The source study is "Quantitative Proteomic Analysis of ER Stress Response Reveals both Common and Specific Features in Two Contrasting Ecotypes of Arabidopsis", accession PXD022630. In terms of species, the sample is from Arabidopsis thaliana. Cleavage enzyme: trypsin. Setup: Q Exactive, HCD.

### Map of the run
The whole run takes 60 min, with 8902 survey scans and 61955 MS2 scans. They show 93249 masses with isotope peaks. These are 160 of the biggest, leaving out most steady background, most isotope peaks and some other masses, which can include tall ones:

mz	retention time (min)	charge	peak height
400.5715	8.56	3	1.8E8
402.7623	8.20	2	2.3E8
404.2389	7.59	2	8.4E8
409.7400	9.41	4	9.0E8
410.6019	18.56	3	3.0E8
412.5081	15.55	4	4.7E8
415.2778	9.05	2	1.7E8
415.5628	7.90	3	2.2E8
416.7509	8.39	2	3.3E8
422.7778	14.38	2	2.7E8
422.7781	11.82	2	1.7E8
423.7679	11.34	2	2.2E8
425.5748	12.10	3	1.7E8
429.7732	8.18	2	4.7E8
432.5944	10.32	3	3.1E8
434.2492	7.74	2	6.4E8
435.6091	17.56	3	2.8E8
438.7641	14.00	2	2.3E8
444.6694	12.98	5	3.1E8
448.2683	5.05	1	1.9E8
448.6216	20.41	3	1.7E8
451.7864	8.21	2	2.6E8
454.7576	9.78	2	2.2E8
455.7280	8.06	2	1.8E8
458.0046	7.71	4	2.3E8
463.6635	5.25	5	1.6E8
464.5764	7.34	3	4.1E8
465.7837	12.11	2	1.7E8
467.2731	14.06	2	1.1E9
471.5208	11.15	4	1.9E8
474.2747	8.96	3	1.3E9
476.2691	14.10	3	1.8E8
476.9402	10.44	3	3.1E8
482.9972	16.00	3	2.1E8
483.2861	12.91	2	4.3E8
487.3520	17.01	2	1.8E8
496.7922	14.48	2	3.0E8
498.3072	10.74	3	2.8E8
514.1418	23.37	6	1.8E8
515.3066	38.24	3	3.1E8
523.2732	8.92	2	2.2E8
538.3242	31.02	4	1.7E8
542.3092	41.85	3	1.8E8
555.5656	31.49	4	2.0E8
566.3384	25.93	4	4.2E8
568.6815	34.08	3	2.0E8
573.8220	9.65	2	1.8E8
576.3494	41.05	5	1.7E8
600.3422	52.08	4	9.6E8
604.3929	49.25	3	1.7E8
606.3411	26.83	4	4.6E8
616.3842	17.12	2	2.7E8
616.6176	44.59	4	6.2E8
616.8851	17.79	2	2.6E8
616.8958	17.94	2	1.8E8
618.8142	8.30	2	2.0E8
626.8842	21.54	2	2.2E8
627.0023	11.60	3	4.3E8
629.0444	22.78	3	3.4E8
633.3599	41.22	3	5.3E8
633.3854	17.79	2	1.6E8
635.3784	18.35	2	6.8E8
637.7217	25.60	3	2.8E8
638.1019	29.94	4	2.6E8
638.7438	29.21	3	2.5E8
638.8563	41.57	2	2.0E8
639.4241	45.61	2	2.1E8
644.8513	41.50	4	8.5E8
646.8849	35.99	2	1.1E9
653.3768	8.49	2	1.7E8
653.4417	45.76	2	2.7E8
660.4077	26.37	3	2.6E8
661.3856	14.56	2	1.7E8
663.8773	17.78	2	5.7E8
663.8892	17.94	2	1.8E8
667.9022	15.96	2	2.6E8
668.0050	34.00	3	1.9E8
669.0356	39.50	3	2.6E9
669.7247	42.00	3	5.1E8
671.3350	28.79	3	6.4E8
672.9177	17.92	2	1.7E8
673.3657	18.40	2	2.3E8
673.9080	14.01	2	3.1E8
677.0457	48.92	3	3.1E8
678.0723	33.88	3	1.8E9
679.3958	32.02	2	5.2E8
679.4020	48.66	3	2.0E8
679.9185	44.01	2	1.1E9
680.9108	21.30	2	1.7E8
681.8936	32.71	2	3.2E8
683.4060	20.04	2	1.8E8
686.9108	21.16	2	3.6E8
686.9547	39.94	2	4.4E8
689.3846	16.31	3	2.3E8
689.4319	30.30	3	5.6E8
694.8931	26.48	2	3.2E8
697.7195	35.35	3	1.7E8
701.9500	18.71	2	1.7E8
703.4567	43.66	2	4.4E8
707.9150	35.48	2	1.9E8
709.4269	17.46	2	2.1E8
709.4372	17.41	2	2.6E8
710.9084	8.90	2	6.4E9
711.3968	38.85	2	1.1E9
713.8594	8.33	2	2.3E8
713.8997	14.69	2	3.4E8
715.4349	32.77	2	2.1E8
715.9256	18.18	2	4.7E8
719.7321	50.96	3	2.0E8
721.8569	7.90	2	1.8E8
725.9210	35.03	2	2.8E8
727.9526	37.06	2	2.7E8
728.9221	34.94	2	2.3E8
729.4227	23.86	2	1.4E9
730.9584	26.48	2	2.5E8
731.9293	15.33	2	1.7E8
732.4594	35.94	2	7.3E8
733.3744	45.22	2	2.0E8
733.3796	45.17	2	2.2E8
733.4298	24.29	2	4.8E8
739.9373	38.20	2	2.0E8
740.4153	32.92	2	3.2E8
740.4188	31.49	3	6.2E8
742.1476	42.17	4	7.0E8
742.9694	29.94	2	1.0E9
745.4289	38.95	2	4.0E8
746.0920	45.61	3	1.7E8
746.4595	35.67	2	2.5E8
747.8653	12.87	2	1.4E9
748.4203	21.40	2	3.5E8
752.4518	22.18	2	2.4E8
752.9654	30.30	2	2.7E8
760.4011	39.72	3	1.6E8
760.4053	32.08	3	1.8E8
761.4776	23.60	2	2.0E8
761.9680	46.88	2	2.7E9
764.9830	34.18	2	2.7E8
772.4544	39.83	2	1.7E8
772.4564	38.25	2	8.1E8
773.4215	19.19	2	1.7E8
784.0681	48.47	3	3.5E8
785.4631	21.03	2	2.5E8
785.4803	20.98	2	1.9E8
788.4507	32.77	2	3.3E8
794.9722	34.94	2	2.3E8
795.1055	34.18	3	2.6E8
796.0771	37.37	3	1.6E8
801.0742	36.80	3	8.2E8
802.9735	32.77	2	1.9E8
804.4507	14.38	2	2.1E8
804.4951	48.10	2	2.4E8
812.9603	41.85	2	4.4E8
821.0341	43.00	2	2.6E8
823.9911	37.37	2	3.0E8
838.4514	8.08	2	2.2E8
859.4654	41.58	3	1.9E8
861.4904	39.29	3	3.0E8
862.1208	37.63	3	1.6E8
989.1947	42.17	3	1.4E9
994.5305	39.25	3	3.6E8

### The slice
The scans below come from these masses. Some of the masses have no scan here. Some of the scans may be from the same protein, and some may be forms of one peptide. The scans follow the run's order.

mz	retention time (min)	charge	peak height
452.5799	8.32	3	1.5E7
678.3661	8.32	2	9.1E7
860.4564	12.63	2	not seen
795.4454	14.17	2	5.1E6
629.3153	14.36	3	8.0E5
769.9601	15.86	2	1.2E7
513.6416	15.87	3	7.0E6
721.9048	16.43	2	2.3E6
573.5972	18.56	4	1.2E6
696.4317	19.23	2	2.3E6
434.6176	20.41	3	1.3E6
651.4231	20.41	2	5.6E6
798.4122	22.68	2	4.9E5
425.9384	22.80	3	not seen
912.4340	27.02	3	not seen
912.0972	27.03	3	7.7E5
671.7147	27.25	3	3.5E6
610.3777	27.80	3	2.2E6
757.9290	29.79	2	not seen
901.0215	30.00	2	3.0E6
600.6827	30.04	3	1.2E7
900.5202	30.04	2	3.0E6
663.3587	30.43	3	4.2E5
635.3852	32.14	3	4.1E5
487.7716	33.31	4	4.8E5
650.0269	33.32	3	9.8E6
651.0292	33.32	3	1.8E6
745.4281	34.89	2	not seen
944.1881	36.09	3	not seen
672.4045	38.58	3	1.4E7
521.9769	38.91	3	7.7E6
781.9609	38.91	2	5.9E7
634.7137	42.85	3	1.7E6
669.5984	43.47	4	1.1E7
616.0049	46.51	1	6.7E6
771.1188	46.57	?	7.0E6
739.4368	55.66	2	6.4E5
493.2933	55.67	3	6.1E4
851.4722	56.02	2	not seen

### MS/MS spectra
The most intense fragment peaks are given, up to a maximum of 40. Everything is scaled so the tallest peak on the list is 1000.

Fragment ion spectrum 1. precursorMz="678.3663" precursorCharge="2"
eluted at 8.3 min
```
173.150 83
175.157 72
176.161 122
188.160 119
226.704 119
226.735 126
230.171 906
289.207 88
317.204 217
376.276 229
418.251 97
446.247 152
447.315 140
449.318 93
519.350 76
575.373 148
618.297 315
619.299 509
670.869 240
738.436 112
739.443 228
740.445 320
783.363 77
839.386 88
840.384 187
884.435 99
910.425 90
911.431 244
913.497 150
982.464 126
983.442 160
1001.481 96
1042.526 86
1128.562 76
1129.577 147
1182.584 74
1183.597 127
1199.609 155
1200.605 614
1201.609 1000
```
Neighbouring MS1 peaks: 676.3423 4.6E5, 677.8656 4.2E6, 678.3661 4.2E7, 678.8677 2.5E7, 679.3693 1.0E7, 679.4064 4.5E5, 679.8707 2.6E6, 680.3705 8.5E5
First choice: [TMT6plex]-SEGDYGAAK[TMT6plex], probability 0.90
Annotation:
230.171 cleaved tag
289.207 a(1)
317.204 b(1)
376.276 y(1)
418.251 a(2)
446.247 b(2)
447.315 y(2)
575.373 y(4)
618.297 b(4)
738.436 y(5)

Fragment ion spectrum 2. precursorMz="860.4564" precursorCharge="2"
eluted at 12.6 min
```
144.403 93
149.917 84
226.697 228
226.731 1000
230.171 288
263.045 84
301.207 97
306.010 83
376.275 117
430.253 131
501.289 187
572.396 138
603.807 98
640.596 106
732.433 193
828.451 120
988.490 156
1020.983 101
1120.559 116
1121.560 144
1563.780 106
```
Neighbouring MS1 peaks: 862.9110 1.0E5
First choice: [TMT6plex]-AEAVGTDDC[Carbamidomethyl]PVK[TMT6plex], probability 0.90
Annotation:
230.171 cleaved tag
301.207 b(1)
376.275 y(1)
430.253 b(2)
501.289 b(3)
572.396 y(3)
732.433 y(4)
988.490 b(8)
1120.559 y(8)
1121.560 y(8) 13C

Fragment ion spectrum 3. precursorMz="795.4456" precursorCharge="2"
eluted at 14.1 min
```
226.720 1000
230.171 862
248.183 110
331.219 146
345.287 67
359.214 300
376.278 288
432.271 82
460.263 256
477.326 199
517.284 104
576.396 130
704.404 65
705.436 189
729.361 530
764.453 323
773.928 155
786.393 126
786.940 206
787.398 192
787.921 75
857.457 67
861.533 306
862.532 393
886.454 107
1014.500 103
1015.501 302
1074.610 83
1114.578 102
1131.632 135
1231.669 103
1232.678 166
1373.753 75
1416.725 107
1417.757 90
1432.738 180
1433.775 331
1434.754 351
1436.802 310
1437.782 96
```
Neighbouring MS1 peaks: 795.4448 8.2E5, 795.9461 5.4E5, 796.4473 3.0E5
First choice: [TMT6plex]-ETGPDGVEVTK[TMT6plex], probability 0.90
Annotation:
230.171 cleaved tag
331.219 a(1)
359.214 b(1)
376.278 y(1)
432.271 a(2)
460.263 b(2)
477.326 y(2)
517.284 b(3)
576.396 y(3)
705.436 y(4)
729.361 b(5)
786.393 b(6)
786.940 parent-NH3++
861.533 y(6)
1014.500 b(8)
1231.669 y(10)

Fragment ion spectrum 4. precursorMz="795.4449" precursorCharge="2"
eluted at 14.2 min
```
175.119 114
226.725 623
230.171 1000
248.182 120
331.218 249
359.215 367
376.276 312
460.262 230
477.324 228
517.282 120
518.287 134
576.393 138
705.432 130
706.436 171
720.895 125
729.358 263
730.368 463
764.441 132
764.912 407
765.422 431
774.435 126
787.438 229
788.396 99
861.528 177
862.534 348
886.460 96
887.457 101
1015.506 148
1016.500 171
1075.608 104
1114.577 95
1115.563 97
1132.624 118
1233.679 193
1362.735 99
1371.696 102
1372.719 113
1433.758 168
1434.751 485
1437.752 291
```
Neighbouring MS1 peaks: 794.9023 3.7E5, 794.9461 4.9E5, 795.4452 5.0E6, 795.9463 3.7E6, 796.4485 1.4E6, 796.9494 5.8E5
The same precursor as scan 3 and at about the same time. The peaks in common include scan 3's b(2), b(3), b(5), y(1), y(2), y(3), y(4) and y(6).
First choice: [TMT6plex]-ETGPDGVEVTK[TMT6plex], probability 0.90
Annotation:
230.171 cleaved tag
331.218 a(1)
359.215 b(1)
376.276 y(1)
460.262 b(2)
477.324 y(2)
517.282 b(3)
576.393 y(3)
705.432 y(4)
729.358 b(5)
861.528 y(6)

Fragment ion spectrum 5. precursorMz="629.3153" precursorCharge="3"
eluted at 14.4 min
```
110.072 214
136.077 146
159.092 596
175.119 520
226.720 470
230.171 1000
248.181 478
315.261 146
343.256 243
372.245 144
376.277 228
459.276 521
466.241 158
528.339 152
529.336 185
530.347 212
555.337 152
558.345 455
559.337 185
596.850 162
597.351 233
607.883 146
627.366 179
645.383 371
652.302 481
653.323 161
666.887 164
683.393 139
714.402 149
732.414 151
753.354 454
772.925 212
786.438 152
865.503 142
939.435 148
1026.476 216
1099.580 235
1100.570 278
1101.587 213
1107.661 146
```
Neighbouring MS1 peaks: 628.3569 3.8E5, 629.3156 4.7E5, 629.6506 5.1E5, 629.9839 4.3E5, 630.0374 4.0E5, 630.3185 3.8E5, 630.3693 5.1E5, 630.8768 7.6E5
First choice: [TMT6plex]-AASVSSQSWTGEYQR, probability 0.90
Annotation:
136.077 imm Y
159.092 imm W
175.119 y(1)
230.171 cleaved tag
372.245 b(2)
459.276 b(3)
466.241 y(3)
530.347 a(4)
558.345 b(4)
627.366 b(5)-H2O
645.383 b(5)
652.302 y(5)
714.402 b(6)-H2O
732.414 b(6)
753.354 y(6)
939.435 y(7)
1026.476 y(8)

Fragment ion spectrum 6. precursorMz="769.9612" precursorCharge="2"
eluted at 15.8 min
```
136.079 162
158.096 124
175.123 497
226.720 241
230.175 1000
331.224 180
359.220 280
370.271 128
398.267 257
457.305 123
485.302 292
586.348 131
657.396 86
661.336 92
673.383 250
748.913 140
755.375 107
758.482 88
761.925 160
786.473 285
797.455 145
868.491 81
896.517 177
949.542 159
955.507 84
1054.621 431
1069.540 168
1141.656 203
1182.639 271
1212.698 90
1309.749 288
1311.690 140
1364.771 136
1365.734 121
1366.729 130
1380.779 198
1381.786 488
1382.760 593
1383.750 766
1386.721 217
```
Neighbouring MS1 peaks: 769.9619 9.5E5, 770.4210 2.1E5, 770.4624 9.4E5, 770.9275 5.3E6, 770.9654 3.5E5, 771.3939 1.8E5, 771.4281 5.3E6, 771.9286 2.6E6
First choice: [TMT6plex]-PASPGTGVIAGGAVR, probability 0.90
Annotation:
158.096 y(1)-NH3
175.123 y(1)
230.175 cleaved tag
370.271 a(2)
398.267 b(2)
457.305 a(3)
485.302 b(3)
797.455 b(7)
896.517 b(8)
1054.621 y(12)
1141.656 y(13)
1212.698 y(14)

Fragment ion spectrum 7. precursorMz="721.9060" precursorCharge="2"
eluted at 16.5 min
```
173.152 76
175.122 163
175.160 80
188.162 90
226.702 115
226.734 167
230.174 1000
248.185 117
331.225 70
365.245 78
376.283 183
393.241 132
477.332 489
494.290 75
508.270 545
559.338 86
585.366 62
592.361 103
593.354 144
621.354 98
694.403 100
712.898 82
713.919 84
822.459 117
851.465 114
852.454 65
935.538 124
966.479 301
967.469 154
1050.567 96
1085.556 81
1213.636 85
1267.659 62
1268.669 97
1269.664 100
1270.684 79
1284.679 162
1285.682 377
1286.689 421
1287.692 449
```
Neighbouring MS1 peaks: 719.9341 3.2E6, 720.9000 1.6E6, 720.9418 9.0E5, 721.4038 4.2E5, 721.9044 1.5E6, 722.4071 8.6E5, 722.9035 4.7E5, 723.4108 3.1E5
First choice: [TMT6plex]-YDLTEDTK[TMT6plex], probability 0.99
Annotation:
230.174 cleaved tag
365.245 a(1)
376.283 y(1)
393.241 b(1)
477.332 y(2)
508.270 b(2)
592.361 y(3)
593.354 a(3)
621.354 b(3)
712.898 parent-H2O++
822.459 y(5)
935.538 y(6)
966.479 b(6)
967.469 b(6) 13C
1050.567 y(7)

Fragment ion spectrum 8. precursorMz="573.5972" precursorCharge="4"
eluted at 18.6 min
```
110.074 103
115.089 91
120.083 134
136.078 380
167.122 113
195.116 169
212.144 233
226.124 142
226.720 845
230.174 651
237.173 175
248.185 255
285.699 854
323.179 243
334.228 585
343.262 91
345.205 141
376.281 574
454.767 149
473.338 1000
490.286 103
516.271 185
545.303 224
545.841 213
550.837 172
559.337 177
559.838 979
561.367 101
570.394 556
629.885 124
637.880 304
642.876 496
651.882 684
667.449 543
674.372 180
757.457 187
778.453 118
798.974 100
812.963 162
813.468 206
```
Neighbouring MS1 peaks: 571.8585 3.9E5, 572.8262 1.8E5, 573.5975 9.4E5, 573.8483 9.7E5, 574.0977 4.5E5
First choice: [TMT6plex]-DLTDSK[TMT6plex]PSPPQPPPK[TMT6plex], probability 0.99
Annotation:
167.122 int(PP-CO)
195.116 int(PP)
226.124 int(PQ)
230.174 cleaved tag
237.173 y(2)++
285.699 y(3)++
323.179 int(PPQ)
334.228 y(4)++
345.205 b(1)
376.281 y(1)
473.338 y(2)
550.837 b(6)-H2O++
559.337 b(3)
559.838 b(6)++
570.394 y(3)
642.876 b(8)-H2O++
651.882 b(8)++
667.449 y(4)
674.372 b(4)
812.963 b(11)++
813.468 b(11)++ 13C

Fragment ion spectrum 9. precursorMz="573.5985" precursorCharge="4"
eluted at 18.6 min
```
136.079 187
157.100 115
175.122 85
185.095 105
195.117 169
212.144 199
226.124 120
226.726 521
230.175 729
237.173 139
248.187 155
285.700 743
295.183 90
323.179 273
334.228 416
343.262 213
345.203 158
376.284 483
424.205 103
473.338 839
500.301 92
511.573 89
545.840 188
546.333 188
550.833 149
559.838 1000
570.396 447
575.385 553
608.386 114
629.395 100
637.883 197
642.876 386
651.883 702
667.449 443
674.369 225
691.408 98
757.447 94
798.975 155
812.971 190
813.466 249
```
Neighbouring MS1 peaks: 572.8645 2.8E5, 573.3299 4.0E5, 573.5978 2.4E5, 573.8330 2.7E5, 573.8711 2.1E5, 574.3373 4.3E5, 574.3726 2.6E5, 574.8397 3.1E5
The same precursor as scan 8 and at about the same time. Recurring here: that scan's b(11)++, y(1), y(2), y(2)++, y(3), y(3)++, y(4) and y(4)++.
First choice: [TMT6plex]-DLTDSK[TMT6plex]PSPPQPPPK[TMT6plex], probability 0.99
Annotation:
157.100 int(PS-CO)
185.095 int(PS)
195.117 int(PP)
226.124 int(PQ)
230.175 cleaved tag
237.173 y(2)++
285.700 y(3)++
323.179 int(PPQ)
334.228 y(4)++
345.203 b(1)
376.284 y(1)
473.338 y(2)
550.833 b(6)-H2O++
559.838 b(6)++
570.396 y(3)
629.395 int(SK[TMT6plex]PS)
642.876 b(8)-H2O++
651.883 b(8)++
667.449 y(4)
674.369 b(4)
691.408 b(9)-H2O++
812.971 b(11)++
813.466 b(11)++ 13C

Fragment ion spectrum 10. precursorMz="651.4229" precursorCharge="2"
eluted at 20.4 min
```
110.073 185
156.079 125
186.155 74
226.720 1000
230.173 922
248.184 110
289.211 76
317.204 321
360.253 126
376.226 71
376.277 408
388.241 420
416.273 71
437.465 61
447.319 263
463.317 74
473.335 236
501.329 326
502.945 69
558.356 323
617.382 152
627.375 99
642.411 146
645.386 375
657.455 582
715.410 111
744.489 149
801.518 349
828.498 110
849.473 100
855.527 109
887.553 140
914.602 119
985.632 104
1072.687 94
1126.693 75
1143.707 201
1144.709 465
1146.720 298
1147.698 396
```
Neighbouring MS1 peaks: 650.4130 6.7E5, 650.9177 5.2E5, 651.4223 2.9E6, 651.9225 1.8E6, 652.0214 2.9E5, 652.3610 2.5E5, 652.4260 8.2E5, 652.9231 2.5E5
First choice: [TMT6plex]-SALGSPLAK[TMT6plex], probability 0.99
Annotation:
230.173 cleaved tag
289.211 a(1)
317.204 b(1)
360.253 a(2)
376.277 y(1)
388.241 b(2)
447.319 y(2)
473.335 a(3)
501.329 b(3)
558.356 b(4)
617.382 a(5)
627.375 b(5)-H2O
642.411 parent-H2O++
645.386 b(5)
657.455 y(4)
744.489 y(5)
801.518 y(6)
855.527 b(7)
914.602 y(7)
985.632 y(8)

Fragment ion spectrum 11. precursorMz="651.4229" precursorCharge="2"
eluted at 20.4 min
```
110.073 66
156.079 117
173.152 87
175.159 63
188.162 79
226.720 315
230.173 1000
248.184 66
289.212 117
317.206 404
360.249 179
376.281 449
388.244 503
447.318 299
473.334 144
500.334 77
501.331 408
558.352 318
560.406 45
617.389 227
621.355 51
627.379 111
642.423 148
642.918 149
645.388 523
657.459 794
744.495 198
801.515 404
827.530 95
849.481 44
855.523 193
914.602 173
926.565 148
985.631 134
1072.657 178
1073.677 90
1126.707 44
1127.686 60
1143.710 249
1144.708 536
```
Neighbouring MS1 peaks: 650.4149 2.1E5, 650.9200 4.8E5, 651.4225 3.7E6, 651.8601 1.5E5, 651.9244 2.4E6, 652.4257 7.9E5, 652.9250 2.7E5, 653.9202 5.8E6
Same precursor as scan 10 and at about the same time. The peaks in common include that scan's b(7), y(1), y(2), y(4), y(5), y(6), y(7) and y(8).
First choice: [TMT6plex]-SALGSPLAK[TMT6plex], probability 0.99
Annotation:
230.173 cleaved tag
289.212 a(1)
317.206 b(1)
360.249 a(2)
376.281 y(1)
388.244 b(2)
447.318 y(2)
473.334 a(3)
501.331 b(3)
558.352 b(4)
560.406 y(3)
617.389 a(5)
627.379 b(5)-H2O
642.423 parent-H2O++
642.918 parent-NH3++
645.388 b(5)
657.459 y(4)
744.495 y(5)
801.515 y(6)
827.530 a(7)
855.523 b(7)
914.602 y(7)
926.565 b(8)
985.631 y(8)

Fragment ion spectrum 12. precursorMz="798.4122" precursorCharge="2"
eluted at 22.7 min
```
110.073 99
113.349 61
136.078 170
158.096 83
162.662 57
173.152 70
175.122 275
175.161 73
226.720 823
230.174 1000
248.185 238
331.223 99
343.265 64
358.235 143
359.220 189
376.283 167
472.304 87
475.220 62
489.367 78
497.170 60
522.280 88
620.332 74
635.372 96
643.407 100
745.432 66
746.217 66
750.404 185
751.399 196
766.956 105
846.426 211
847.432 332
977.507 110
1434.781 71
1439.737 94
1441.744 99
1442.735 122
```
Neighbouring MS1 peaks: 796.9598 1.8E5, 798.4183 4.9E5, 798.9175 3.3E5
First choice: [TMT6plex]-EYLDPEC[Carbamidomethyl]VSVR, probability 0.98
Annotation:
136.078 imm Y
158.096 y(1)-NH3
175.122 y(1)
230.174 cleaved tag
331.223 a(1)
359.220 b(1)
522.280 b(2)
620.332 y(5)
635.372 b(3)
750.404 b(4)
846.426 y(7)

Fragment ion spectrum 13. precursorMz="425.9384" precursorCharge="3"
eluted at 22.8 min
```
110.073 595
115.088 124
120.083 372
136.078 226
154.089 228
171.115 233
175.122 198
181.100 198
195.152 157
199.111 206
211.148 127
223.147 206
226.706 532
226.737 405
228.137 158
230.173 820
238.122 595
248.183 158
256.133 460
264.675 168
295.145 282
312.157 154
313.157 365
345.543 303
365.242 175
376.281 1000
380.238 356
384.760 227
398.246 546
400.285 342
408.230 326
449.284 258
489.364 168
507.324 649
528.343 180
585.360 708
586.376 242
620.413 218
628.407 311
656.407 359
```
First choice: [TMT6plex]-GIQGALMK[TMT6plex], probability 0.95
Annotation:
230.173 cleaved tag
376.281 y(1)
400.285 b(2)
507.324 y(2)
528.343 b(3)
585.360 b(4)
620.413 y(3)
628.407 a(5)
656.407 b(5)

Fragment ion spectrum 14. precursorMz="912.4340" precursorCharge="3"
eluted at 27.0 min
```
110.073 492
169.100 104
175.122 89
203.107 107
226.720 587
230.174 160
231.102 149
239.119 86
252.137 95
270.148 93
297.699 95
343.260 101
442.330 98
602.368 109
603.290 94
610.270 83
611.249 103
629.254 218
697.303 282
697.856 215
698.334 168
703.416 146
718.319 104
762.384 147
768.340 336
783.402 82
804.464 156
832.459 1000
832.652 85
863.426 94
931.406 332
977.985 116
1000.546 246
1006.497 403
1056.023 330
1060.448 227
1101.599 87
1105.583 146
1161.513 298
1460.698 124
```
First choice: [TMT6plex]-LVC[Carbamidomethyl]TEPATEDDITEYASSC[Carbamidomethyl]STR picked at isotope +1, probability 0.99
Annotation:
169.100 int(PA)
175.122 y(1)
203.107 int(TE-CO)
230.174 cleaved tag
231.102 int(TE)
252.137 int(PAT-H2O)
270.148 int(PAT)
343.260 b(1)
442.330 b(2)
602.368 b(3)
610.270 y(5)
629.254 int(PATEDD)
697.303 y(6)
703.416 b(4)
768.340 y(7)
804.464 a(5)
832.459 b(5)
931.406 y(8)
1000.546 b(7)
1060.448 y(9)
1101.599 b(8)
1161.513 y(10)
1460.698 b(11)

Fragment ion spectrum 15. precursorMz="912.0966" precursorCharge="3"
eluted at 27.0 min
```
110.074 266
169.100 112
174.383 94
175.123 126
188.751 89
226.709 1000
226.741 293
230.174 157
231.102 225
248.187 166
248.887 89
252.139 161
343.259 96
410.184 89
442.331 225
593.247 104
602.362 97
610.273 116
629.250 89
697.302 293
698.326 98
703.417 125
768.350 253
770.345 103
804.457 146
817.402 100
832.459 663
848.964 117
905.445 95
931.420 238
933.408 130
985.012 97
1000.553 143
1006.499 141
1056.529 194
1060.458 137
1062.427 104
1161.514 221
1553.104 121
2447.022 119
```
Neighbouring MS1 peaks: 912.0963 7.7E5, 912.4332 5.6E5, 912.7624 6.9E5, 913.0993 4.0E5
First choice: [TMT6plex]-LVC[Carbamidomethyl]TEPATEDDITEYASSC[Carbamidomethyl]STR, probability 0.99
Annotation:
169.100 int(PA)
175.123 y(1)
230.174 cleaved tag
231.102 int(TE)
343.259 b(1)
442.331 b(2)
593.247 y(5)-NH3
602.362 b(3)
610.273 y(5)
629.250 int(PATEDD)
697.302 y(6)
703.417 b(4)
768.350 y(7)
804.457 a(5)
832.459 b(5)
931.420 y(8)
1000.553 b(7)
1060.458 y(9)
1161.514 y(10)

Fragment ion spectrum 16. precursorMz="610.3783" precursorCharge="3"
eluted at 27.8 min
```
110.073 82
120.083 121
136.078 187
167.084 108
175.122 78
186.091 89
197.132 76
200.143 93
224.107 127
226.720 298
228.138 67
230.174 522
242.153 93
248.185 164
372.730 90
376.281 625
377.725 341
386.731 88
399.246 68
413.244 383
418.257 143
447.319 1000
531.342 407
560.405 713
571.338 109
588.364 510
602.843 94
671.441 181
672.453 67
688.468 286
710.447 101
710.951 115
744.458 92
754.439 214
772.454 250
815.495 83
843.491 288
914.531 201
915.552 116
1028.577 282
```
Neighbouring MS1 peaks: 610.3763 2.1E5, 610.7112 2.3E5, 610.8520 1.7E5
First choice: [TMT6plex]-STLGPSAANLQLAK[TMT6plex], probability 0.99
Annotation:
186.091 int(AN)
200.143 int(NL-CO)
228.138 int(NL)
230.174 cleaved tag
242.153 int(LQ)
376.281 y(1)
418.257 b(2)
447.319 y(2)
531.342 b(3)
560.405 y(3)
588.364 b(4)
671.441 y(4)-NH3
672.453 y(4)-NH3 13C
688.468 y(4)
744.458 a(6)
754.439 b(6)-H2O
772.454 b(6)
815.495 a(7)
843.491 b(7)
914.531 b(8)
1028.577 b(9)

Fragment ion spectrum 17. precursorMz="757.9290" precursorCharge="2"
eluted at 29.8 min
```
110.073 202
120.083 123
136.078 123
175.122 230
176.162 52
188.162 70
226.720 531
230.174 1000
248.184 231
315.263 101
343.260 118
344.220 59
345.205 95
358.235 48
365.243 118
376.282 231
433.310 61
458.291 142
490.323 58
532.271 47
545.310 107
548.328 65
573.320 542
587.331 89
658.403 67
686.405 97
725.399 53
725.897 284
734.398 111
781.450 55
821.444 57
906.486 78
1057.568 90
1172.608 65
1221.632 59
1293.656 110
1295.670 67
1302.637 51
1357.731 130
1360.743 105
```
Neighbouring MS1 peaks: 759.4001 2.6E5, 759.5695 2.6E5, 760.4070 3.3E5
First choice: [TMT6plex]-IDEFSGFNK[TMT6plex], probability 0.99
Annotation:
120.083 imm F
230.174 cleaved tag
315.263 a(1)
343.260 b(1)
376.282 y(1)
458.291 b(2)
490.323 y(2)
587.331 b(3)
734.398 b(4)
781.450 y(5)
821.444 b(5)
1057.568 y(7)
1172.608 y(8)

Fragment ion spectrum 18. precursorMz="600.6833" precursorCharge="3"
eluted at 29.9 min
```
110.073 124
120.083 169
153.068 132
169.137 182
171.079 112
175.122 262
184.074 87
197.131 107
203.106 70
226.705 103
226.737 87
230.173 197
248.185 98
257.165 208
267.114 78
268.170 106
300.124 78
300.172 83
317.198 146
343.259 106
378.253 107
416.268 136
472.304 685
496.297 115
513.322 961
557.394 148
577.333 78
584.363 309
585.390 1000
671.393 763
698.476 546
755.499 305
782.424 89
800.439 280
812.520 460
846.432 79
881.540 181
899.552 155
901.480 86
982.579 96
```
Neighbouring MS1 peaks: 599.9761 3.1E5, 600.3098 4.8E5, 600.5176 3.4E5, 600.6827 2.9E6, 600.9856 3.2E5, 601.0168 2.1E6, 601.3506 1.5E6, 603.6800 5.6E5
First choice: [TMT6plex]-LEILGGSTESAPVAAR, probability 0.99
Annotation:
169.137 int(PV-CO)
175.122 y(1)
197.131 int(PV)
230.173 cleaved tag
257.165 y(5)++
268.170 int(APV)
300.172 y(3)-NH3
317.198 y(3)
343.259 b(1)
416.268 y(4)
472.304 b(2)
496.297 y(5)-NH3
513.322 y(5)
557.394 a(3)
584.363 y(6)
585.390 b(3)
671.393 y(7)
698.476 b(4)
755.499 b(5)
782.424 y(8)-H2O
800.439 y(8)
812.520 b(6)
881.540 b(7)-H2O
899.552 b(7)
901.480 y(9)

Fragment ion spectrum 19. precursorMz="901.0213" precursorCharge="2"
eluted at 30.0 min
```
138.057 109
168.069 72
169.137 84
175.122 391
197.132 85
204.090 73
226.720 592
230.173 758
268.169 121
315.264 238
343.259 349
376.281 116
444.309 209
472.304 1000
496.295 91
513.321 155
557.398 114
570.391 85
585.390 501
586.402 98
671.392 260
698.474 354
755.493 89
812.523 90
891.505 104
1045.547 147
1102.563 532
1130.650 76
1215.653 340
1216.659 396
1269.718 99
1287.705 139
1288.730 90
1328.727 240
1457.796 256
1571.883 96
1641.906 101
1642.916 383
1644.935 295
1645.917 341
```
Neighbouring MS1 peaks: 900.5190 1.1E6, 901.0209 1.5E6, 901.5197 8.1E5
First choice: [TMT6plex]-LEILGGSTESAPVAAR picked at isotope +1, probability 0.99
Annotation:
169.137 int(PV-CO)
175.122 y(1)
197.132 int(PV)
230.173 cleaved tag
268.169 int(APV)
315.264 a(1)
343.259 b(1)
444.309 a(2)
472.304 b(2)
496.295 y(5)-NH3
513.321 y(5)
557.398 a(3)
585.390 b(3)
586.402 b(3) 13C
671.392 y(7)
698.474 b(4)
755.493 b(5)
812.523 b(6)
891.505 parent-H2O++
1045.547 y(11)
1102.563 y(12)
1215.653 y(13)
1216.659 y(13) 13C
1269.718 b(11)-H2O
1287.705 b(11)
1328.727 y(14)
1457.796 y(15)

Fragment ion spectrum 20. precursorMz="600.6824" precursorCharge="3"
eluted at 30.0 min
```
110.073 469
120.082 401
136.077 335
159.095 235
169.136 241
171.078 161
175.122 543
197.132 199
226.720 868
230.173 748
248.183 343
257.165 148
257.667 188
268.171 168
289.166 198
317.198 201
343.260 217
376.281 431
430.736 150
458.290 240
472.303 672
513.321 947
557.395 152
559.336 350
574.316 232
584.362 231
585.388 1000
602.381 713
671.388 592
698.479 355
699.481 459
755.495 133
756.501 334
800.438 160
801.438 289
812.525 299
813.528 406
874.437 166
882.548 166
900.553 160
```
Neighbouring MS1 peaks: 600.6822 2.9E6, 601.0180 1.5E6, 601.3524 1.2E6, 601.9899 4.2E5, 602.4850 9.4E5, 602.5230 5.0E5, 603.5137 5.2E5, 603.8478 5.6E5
The same precursor as scan 18 and at about the same time. Recurring here: that scan's b(6), y(1), y(3), y(5), y(5)++, y(6), y(7) and y(8).
First choice: [TMT6plex]-LEILGGSTESAPVAAR, probability 0.99
Annotation:
169.136 int(PV-CO)
175.122 y(1)
197.132 int(PV)
230.173 cleaved tag
257.165 y(5)++
268.171 int(APV)
317.198 y(3)
343.260 b(1)
472.303 b(2)
513.321 y(5)
557.395 a(3)
584.362 y(6)
585.388 b(3)
671.388 y(7)
698.479 b(4)
755.495 b(5)
800.438 y(8)
812.525 b(6)

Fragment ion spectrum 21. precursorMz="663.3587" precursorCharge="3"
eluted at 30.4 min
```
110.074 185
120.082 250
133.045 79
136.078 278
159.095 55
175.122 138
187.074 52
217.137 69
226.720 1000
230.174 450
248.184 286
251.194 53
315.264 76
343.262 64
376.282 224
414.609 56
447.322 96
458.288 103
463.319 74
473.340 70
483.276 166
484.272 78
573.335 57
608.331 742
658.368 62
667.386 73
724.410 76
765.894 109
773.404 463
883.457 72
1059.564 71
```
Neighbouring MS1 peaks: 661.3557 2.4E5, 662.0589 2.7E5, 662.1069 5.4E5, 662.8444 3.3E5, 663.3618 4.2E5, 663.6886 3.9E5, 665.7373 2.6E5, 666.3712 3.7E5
First choice: no confident match

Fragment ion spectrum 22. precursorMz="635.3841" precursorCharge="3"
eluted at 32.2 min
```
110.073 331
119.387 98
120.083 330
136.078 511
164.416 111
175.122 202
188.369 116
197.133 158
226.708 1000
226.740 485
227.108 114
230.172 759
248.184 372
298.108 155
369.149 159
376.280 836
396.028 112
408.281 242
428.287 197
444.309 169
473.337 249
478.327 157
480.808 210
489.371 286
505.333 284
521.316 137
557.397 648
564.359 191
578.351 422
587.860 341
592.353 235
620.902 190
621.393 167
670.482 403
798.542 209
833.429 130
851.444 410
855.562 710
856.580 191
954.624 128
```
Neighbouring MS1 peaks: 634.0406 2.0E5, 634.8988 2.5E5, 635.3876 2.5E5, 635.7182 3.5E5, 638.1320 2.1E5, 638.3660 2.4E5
First choice: [TMT6plex]-TIILQGVVGSDSEK[TMT6plex], probability 0.99
Annotation:
230.172 cleaved tag
376.280 y(1)
444.309 b(2)
505.333 y(2)
557.397 b(3)
592.353 y(3)
670.482 b(4)
798.542 b(5)
833.429 y(6)-H2O
851.444 y(6)
855.562 b(6)
954.624 b(7)

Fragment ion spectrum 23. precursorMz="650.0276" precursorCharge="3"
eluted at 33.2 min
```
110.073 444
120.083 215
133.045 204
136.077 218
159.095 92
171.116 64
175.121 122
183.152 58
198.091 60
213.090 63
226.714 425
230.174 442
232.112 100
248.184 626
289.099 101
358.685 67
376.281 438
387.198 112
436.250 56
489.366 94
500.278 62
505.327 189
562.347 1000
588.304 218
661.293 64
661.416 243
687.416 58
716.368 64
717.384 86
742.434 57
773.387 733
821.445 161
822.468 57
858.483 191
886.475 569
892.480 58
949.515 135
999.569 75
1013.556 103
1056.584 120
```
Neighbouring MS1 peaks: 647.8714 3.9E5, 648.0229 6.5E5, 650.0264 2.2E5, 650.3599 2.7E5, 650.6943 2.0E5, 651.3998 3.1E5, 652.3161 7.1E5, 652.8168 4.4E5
First choice: [TMT6plex]-GWDQGLLGAC[Carbamidomethyl]VGEK[TMT6plex], probability 0.99
Annotation:
133.045 imm C(cam)
159.095 imm W
171.116 int(GL)
230.174 cleaved tag
289.099 int(GAC[Carbamidomethyl])
376.281 y(1)
505.327 y(2)
562.347 y(3)
588.304 b(3)
661.416 y(4)
716.368 b(4)
773.387 b(5)
821.445 y(5)
858.483 a(6)
886.475 b(6)
892.480 y(6)
949.515 y(7)
999.569 b(7)
1056.584 b(8)

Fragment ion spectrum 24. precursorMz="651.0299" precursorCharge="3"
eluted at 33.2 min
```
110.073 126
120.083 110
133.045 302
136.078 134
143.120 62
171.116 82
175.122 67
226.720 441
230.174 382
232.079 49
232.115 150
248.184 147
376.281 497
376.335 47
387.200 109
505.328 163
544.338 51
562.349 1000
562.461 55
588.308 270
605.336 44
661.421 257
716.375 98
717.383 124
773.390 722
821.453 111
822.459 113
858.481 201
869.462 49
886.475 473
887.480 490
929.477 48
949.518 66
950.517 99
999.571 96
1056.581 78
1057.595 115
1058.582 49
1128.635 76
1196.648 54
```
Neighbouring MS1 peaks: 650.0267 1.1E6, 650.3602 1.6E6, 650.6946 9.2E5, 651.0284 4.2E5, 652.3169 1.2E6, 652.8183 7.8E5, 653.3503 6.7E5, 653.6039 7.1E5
First choice: [TMT6plex]-GWDQGLLGAC[Carbamidomethyl]VGEK[TMT6plex] picked at isotope +3, probability 0.99
Annotation:
133.045 imm C(cam)
143.120 int(GL-CO)
171.116 int(GL)
230.174 cleaved tag
232.079 int(AC[Carbamidomethyl])
376.281 y(1)
505.328 y(2)
544.338 y(3)-H2O
562.349 y(3)
588.308 b(3)
661.421 y(4)
716.375 b(4)
717.383 b(4) 13C
773.390 b(5)
821.453 y(5)
822.459 y(5) 13C
858.481 a(6)
869.462 b(6)-NH3
886.475 b(6)
887.480 b(6) 13C
949.518 y(7)
950.517 y(7) 13C
999.571 b(7)
1056.581 b(8)
1057.595 b(8) 13C
1058.582 b(8) 13C2

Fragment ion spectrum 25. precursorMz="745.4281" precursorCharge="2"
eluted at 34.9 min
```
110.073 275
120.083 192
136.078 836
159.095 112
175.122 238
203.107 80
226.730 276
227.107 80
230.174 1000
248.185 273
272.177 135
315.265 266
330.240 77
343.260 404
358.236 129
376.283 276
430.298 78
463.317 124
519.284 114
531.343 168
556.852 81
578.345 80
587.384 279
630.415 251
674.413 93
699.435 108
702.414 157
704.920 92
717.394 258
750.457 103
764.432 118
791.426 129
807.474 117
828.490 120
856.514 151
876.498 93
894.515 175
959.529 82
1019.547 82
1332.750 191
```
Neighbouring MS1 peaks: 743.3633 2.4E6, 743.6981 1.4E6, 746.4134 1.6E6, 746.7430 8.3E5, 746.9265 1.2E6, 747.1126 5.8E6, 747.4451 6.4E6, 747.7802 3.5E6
First choice: [TMT6plex]-QIIDEMVSVAR, probability 0.90
Annotation:
175.122 y(1)
230.174 cleaved tag
330.240 a(1)
358.236 b(1)
531.343 y(5)
699.435 b(4)
791.426 y(7)
828.490 b(5)
959.529 b(6)
1019.547 y(9)

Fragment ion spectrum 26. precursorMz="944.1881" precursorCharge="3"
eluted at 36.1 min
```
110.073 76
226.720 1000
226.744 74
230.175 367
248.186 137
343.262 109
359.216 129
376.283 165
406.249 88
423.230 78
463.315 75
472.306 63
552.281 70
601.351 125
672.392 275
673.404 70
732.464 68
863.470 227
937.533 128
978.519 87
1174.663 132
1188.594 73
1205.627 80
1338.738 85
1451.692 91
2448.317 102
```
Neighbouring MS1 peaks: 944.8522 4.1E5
First choice: [TMT6plex]-EIEAPPAPAPPVEEPVDMNEIK[TMT6plex], probability 0.90
Annotation:
230.175 cleaved tag
359.216 b(1)
376.283 y(1)
423.230 int(PPVE)
472.306 b(2)
552.281 int(PPVEE)
601.351 b(3)
672.392 b(4)
673.404 b(4) 13C
732.464 y(4)
937.533 b(7)
978.519 y(6)
1174.663 y(8)

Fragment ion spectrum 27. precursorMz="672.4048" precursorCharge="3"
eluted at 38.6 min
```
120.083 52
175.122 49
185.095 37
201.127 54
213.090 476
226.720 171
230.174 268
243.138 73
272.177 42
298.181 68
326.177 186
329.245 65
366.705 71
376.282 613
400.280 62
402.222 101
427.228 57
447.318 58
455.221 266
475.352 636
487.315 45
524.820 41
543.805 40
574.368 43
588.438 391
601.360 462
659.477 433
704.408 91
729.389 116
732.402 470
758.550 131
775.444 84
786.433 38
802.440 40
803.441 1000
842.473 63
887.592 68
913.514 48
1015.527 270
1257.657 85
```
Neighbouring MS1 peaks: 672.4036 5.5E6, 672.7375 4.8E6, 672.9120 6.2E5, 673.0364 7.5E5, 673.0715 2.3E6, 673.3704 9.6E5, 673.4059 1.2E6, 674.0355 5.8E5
First choice: [TMT6plex]-VASNMAPDLEVAIVK[TMT6plex], probability 0.99
Annotation:
185.095 int(PD-CO)
213.090 int(PD)
230.174 cleaved tag
243.138 int(LE)
326.177 int(PDL)
329.245 b(1)
376.282 y(1)
400.280 b(2)
455.221 int(PDLE)
475.352 y(2)
487.315 b(3)
588.438 y(3)
601.360 b(4)
659.477 y(4)
704.408 a(5)
732.402 b(5)
758.550 y(5)
775.444 a(6)
803.441 b(6)
887.592 y(6)
1015.527 b(8)
1257.657 b(10)

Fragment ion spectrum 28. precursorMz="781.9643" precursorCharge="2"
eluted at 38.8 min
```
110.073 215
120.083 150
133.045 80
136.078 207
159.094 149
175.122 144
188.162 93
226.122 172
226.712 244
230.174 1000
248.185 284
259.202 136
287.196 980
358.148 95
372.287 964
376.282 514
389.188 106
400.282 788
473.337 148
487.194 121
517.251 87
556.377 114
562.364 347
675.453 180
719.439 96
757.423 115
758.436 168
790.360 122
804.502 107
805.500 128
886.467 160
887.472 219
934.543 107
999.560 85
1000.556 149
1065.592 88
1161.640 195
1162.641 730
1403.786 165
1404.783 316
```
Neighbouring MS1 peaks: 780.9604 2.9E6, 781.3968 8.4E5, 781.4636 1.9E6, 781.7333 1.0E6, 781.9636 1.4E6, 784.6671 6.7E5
First choice: [TMT6plex]-GIPMEELWK[TMT6plex] picked at isotope +2, probability 0.99
Annotation:
159.094 imm W
230.174 cleaved tag
259.202 a(1)
287.196 b(1)
358.148 int(PME)
372.287 a(2)
376.282 y(1)
400.282 b(2)
487.194 int(PMEE)
562.364 y(2)
675.453 y(3)
757.423 b(5)
758.436 b(5) 13C
804.502 y(4)
805.500 y(4) 13C
886.467 b(6)
887.472 b(6) 13C
999.560 b(7)
1000.556 b(7) 13C
1161.640 y(7)
1162.641 y(7) 13C

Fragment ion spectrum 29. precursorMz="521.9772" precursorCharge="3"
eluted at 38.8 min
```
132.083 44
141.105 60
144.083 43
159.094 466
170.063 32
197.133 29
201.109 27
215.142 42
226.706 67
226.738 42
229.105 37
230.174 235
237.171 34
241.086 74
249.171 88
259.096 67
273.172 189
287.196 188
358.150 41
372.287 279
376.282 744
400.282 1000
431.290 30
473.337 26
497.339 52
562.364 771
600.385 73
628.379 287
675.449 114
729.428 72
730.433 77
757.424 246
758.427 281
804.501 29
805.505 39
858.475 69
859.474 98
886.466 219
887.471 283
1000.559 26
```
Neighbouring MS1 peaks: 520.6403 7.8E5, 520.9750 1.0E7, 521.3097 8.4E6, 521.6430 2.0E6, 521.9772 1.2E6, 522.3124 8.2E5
First choice: [TMT6plex]-GIPMEELWK[TMT6plex] picked at isotope +3, probability 0.99
Annotation:
159.094 imm W
201.109 int(PM-CO)
229.105 int(PM)
230.174 cleaved tag
241.086 int(EE-H2O)
259.096 int(EE)
273.172 y(2)-NH3++
287.196 b(1)
358.150 int(PME)
372.287 a(2)
376.282 y(1)
400.282 b(2)
497.339 b(3)
562.364 y(2)
600.385 a(4)
628.379 b(4)
675.449 y(3)
729.428 a(5)
730.433 a(5) 13C
757.424 b(5)
758.427 b(5) 13C
804.501 y(4)
805.505 y(4) 13C
858.475 a(6)
859.474 a(6) 13C
886.466 b(6)
887.471 b(6) 13C

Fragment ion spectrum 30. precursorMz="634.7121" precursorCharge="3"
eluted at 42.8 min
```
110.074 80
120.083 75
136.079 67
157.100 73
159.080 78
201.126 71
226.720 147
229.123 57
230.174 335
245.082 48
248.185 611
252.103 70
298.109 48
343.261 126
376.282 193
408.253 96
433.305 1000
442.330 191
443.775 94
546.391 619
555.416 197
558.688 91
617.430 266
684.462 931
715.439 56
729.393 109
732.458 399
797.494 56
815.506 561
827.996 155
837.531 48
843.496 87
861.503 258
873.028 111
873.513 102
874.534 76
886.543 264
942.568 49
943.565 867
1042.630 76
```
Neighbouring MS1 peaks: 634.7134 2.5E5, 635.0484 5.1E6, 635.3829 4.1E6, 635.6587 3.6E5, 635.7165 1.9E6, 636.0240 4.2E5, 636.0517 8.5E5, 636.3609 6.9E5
First choice: [TMT6plex]-IVLEMAGVENALGK[TMT6plex], probability 0.99
Annotation:
157.100 int(GV)
201.126 int(VE-CO)
229.123 int(VE)
230.174 cleaved tag
343.261 b(1)
376.282 y(1)
433.305 y(2)
442.330 b(2)
546.391 y(3)
555.416 b(3)
617.430 y(4)
684.462 b(4)
797.494 b(5)-H2O
815.506 b(5)
843.496 y(6)-NH3
886.543 b(6)
942.568 y(7)-NH3
943.565 b(7)
1042.630 b(8)

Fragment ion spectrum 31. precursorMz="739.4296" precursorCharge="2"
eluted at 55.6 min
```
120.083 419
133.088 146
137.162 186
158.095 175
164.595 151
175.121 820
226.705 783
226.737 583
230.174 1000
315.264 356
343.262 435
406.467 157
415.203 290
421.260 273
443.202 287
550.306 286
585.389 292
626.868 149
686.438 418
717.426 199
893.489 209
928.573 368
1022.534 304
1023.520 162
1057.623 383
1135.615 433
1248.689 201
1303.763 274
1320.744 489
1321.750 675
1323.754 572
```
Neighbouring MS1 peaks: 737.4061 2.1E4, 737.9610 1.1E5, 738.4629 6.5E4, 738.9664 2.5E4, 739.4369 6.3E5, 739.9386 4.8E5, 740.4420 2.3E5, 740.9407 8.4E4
First choice: [TMT6plex]-LLETLEEFVR, probability 0.90
Annotation:
120.083 imm F
158.095 y(1)-NH3
175.121 y(1)
230.174 cleaved tag
315.264 a(1)
343.262 b(1)
421.260 y(3)
550.306 y(4)
585.389 b(3)
686.438 b(4)
893.489 y(7)
928.573 b(6)
1022.534 y(8)
1023.520 y(8) 13C
1057.623 b(7)
1135.615 y(9)
1303.763 b(9)

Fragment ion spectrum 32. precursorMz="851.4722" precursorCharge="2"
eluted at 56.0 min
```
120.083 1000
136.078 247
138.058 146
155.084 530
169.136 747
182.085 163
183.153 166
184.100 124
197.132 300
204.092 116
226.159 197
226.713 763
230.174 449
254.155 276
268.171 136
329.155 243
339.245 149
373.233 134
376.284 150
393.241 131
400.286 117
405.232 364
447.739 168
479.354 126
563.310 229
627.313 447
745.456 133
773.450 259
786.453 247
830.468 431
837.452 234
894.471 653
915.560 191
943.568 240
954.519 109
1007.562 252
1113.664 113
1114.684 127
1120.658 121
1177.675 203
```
First choice: [TMT6plex]-YSM[Oxidation]PIGILGPVFY, probability 0.99
Annotation:
120.083 imm F
136.078 imm Y
182.085 y(1)
230.174 cleaved tag
254.155 int(GPV)
268.171 int(PIG)
329.155 y(2)
393.241 b(1)
563.310 b(3)-CH4SO
627.313 b(3)
773.450 b(5)-CH4SO
830.468 b(6)-CH4SO
837.452 b(5)
894.471 b(6)
943.568 b(7)-CH4SO
1007.562 b(7)
1113.664 b(9)-CH4SO
1114.684 b(9)-CH4SO 13C
1120.658 b(8)
1177.675 b(9)

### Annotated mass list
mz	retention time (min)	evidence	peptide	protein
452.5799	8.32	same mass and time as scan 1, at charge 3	[TMT6plex]-SEGDYGAAK[TMT6plex]	rps5
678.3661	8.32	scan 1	[TMT6plex]-SEGDYGAAK[TMT6plex]	rps5
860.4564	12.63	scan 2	[TMT6plex]-AEAVGTDDC[Carbamidomethyl]PVK[TMT6plex]	EIF2A
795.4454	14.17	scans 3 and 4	[TMT6plex]-ETGPDGVEVTK[TMT6plex]	EIF2A
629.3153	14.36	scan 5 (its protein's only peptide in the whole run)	[TMT6plex]-AASVSSQSWTGEYQR	LSG1-2 (rests on one peptide)
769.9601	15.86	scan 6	[TMT6plex]-PASPGTGVIAGGAVR	rps5
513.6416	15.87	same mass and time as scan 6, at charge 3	[TMT6plex]-PASPGTGVIAGGAVR	rps5
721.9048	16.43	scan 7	[TMT6plex]-YDLTEDTK[TMT6plex]	Gb|AAD20392.1 (Q9FGE0)
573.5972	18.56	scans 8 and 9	[TMT6plex]-DLTDSK[TMT6plex]PSPPQPPPK[TMT6plex]	DUF7733 domain-containing protein (A0A178U9Q7)
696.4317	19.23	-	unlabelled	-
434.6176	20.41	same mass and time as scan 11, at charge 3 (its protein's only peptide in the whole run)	[TMT6plex]-SALGSPLAK[TMT6plex]	NIFU4 (rests on one peptide)
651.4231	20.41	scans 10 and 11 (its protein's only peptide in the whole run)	[TMT6plex]-SALGSPLAK[TMT6plex]	NIFU4 (rests on one peptide)
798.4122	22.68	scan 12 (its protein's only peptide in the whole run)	[TMT6plex]-EYLDPEC[Carbamidomethyl]VSVR	Exocyst subunit Exo70 family protein (A0A7G2FNS0) (rests on one peptide)
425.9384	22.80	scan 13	[TMT6plex]-GIQGALMK[TMT6plex]	AAO1
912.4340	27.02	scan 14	[TMT6plex]-LVC[Carbamidomethyl]TEPATEDDITEYASSC[Carbamidomethyl]STR picked at isotope +1	Sucrose-phosphate synthase (A0A654FMR8)
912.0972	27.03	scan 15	[TMT6plex]-LVC[Carbamidomethyl]TEPATEDDITEYASSC[Carbamidomethyl]STR	Sucrose-phosphate synthase (A0A654FMR8)
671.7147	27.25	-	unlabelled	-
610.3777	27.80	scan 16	[TMT6plex]-STLGPSAANLQLAK[TMT6plex]	Gb|AAD20392.1 (Q9FGE0)
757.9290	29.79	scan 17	[TMT6plex]-IDEFSGFNK[TMT6plex]	AAO1
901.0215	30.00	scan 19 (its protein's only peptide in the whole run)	[TMT6plex]-LEILGGSTESAPVAAR picked at isotope +1	RRM domain-containing protein (A0A5S9WPV4) (rests on one peptide)
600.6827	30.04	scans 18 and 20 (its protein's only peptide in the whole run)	[TMT6plex]-LEILGGSTESAPVAAR	RRM domain-containing protein (A0A5S9WPV4) (rests on one peptide)
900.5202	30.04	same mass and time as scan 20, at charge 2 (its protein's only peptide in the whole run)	[TMT6plex]-LEILGGSTESAPVAAR	RRM domain-containing protein (A0A5S9WPV4) (rests on one peptide)
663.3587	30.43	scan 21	unlabelled	-
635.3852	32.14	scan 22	[TMT6plex]-TIILQGVVGSDSEK[TMT6plex]	Sucrose-phosphate synthase (A0A654FMR8)
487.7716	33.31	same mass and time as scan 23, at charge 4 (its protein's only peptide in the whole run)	[TMT6plex]-GWDQGLLGAC[Carbamidomethyl]VGEK[TMT6plex]	peptidylprolyl isomerase (A0A7G2FII8) (or a close relative) (rests on one peptide)
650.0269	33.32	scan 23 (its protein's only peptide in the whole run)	[TMT6plex]-GWDQGLLGAC[Carbamidomethyl]VGEK[TMT6plex]	peptidylprolyl isomerase (A0A7G2FII8) (or a close relative) (rests on one peptide)
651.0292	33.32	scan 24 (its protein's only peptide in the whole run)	[TMT6plex]-GWDQGLLGAC[Carbamidomethyl]VGEK[TMT6plex] picked at isotope +3	peptidylprolyl isomerase (A0A7G2FII8) (or a close relative) (rests on one peptide)
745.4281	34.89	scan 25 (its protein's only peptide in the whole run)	[TMT6plex]-QIIDEMVSVAR	DMR6 (rests on one peptide)
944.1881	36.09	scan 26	[TMT6plex]-EIEAPPAPAPPVEEPVDMNEIK[TMT6plex]	At4g32285
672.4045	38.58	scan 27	[TMT6plex]-VASNMAPDLEVAIVK[TMT6plex]	At4g32285 (or a close relative)
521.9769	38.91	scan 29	[TMT6plex]-GIPMEELWK[TMT6plex] picked at isotope +3	rps5
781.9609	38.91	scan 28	[TMT6plex]-GIPMEELWK[TMT6plex] picked at isotope +2	rps5
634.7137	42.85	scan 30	[TMT6plex]-IVLEMAGVENALGK[TMT6plex]	rps5
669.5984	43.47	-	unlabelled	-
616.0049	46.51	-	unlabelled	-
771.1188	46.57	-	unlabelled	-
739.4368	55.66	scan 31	[TMT6plex]-LLETLEEFVR	At4g32285 (or a close relative)
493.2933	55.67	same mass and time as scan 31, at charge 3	[TMT6plex]-LLETLEEFVR	At4g32285 (or a close relative)
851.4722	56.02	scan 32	[TMT6plex]-YSM[Oxidation]PIGILGPVFY	DUF7733 domain-containing protein (A0A178U9Q7)

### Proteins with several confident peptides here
- Scans 1, 6, 28, 29 and 30: 4 peptides of Small ribosomal subunit protein uS5c (rps5, P93014). These scans cover residues 222-230, 235-263 and 295-303 of its 303 residues.
- Scans 2, 3 and 4: 2 peptides of Eukaryotic translation initiation factor 2 subunit alpha (EIF2A, Q9FE78). These scans cover residues 169-179 and 231-242 of its 344 residues.
- Scans 7 and 16: 2 peptides of Gb|AAD20392.1 (Q9FGE0). These scans cover residues 246-259 and 309-316 of its 735 residues.
- Scans 8, 9 and 32: 2 peptides of DUF7733 domain-containing protein (At5g23920, A0A178U9Q7). These scans cover residues 9-23 and 147-159 of its 229 residues.
- Scans 13 and 17: 2 peptides of Indole-3-acetaldehyde oxidase (AAO1, Q7G193). These scans cover residues 914-921 and 1008-1016 of its 1368 residues.
- Scans 14, 15 and 22: 2 peptides of Sucrose-phosphate synthase (AN1_LOCUS17595, A0A654FMR8). These scans cover residues 884-905 and 994-1007 of its 1050 residues.
- Scans 26, 27 and 31: 3 peptides of Probable clathrin assembly protein At4g32285 (At4g32285, Q8S9J8). These scans cover residues 23-37, 345-354 and 367-388 of its 635 residues. 2 of the peptides could also come from a close relative.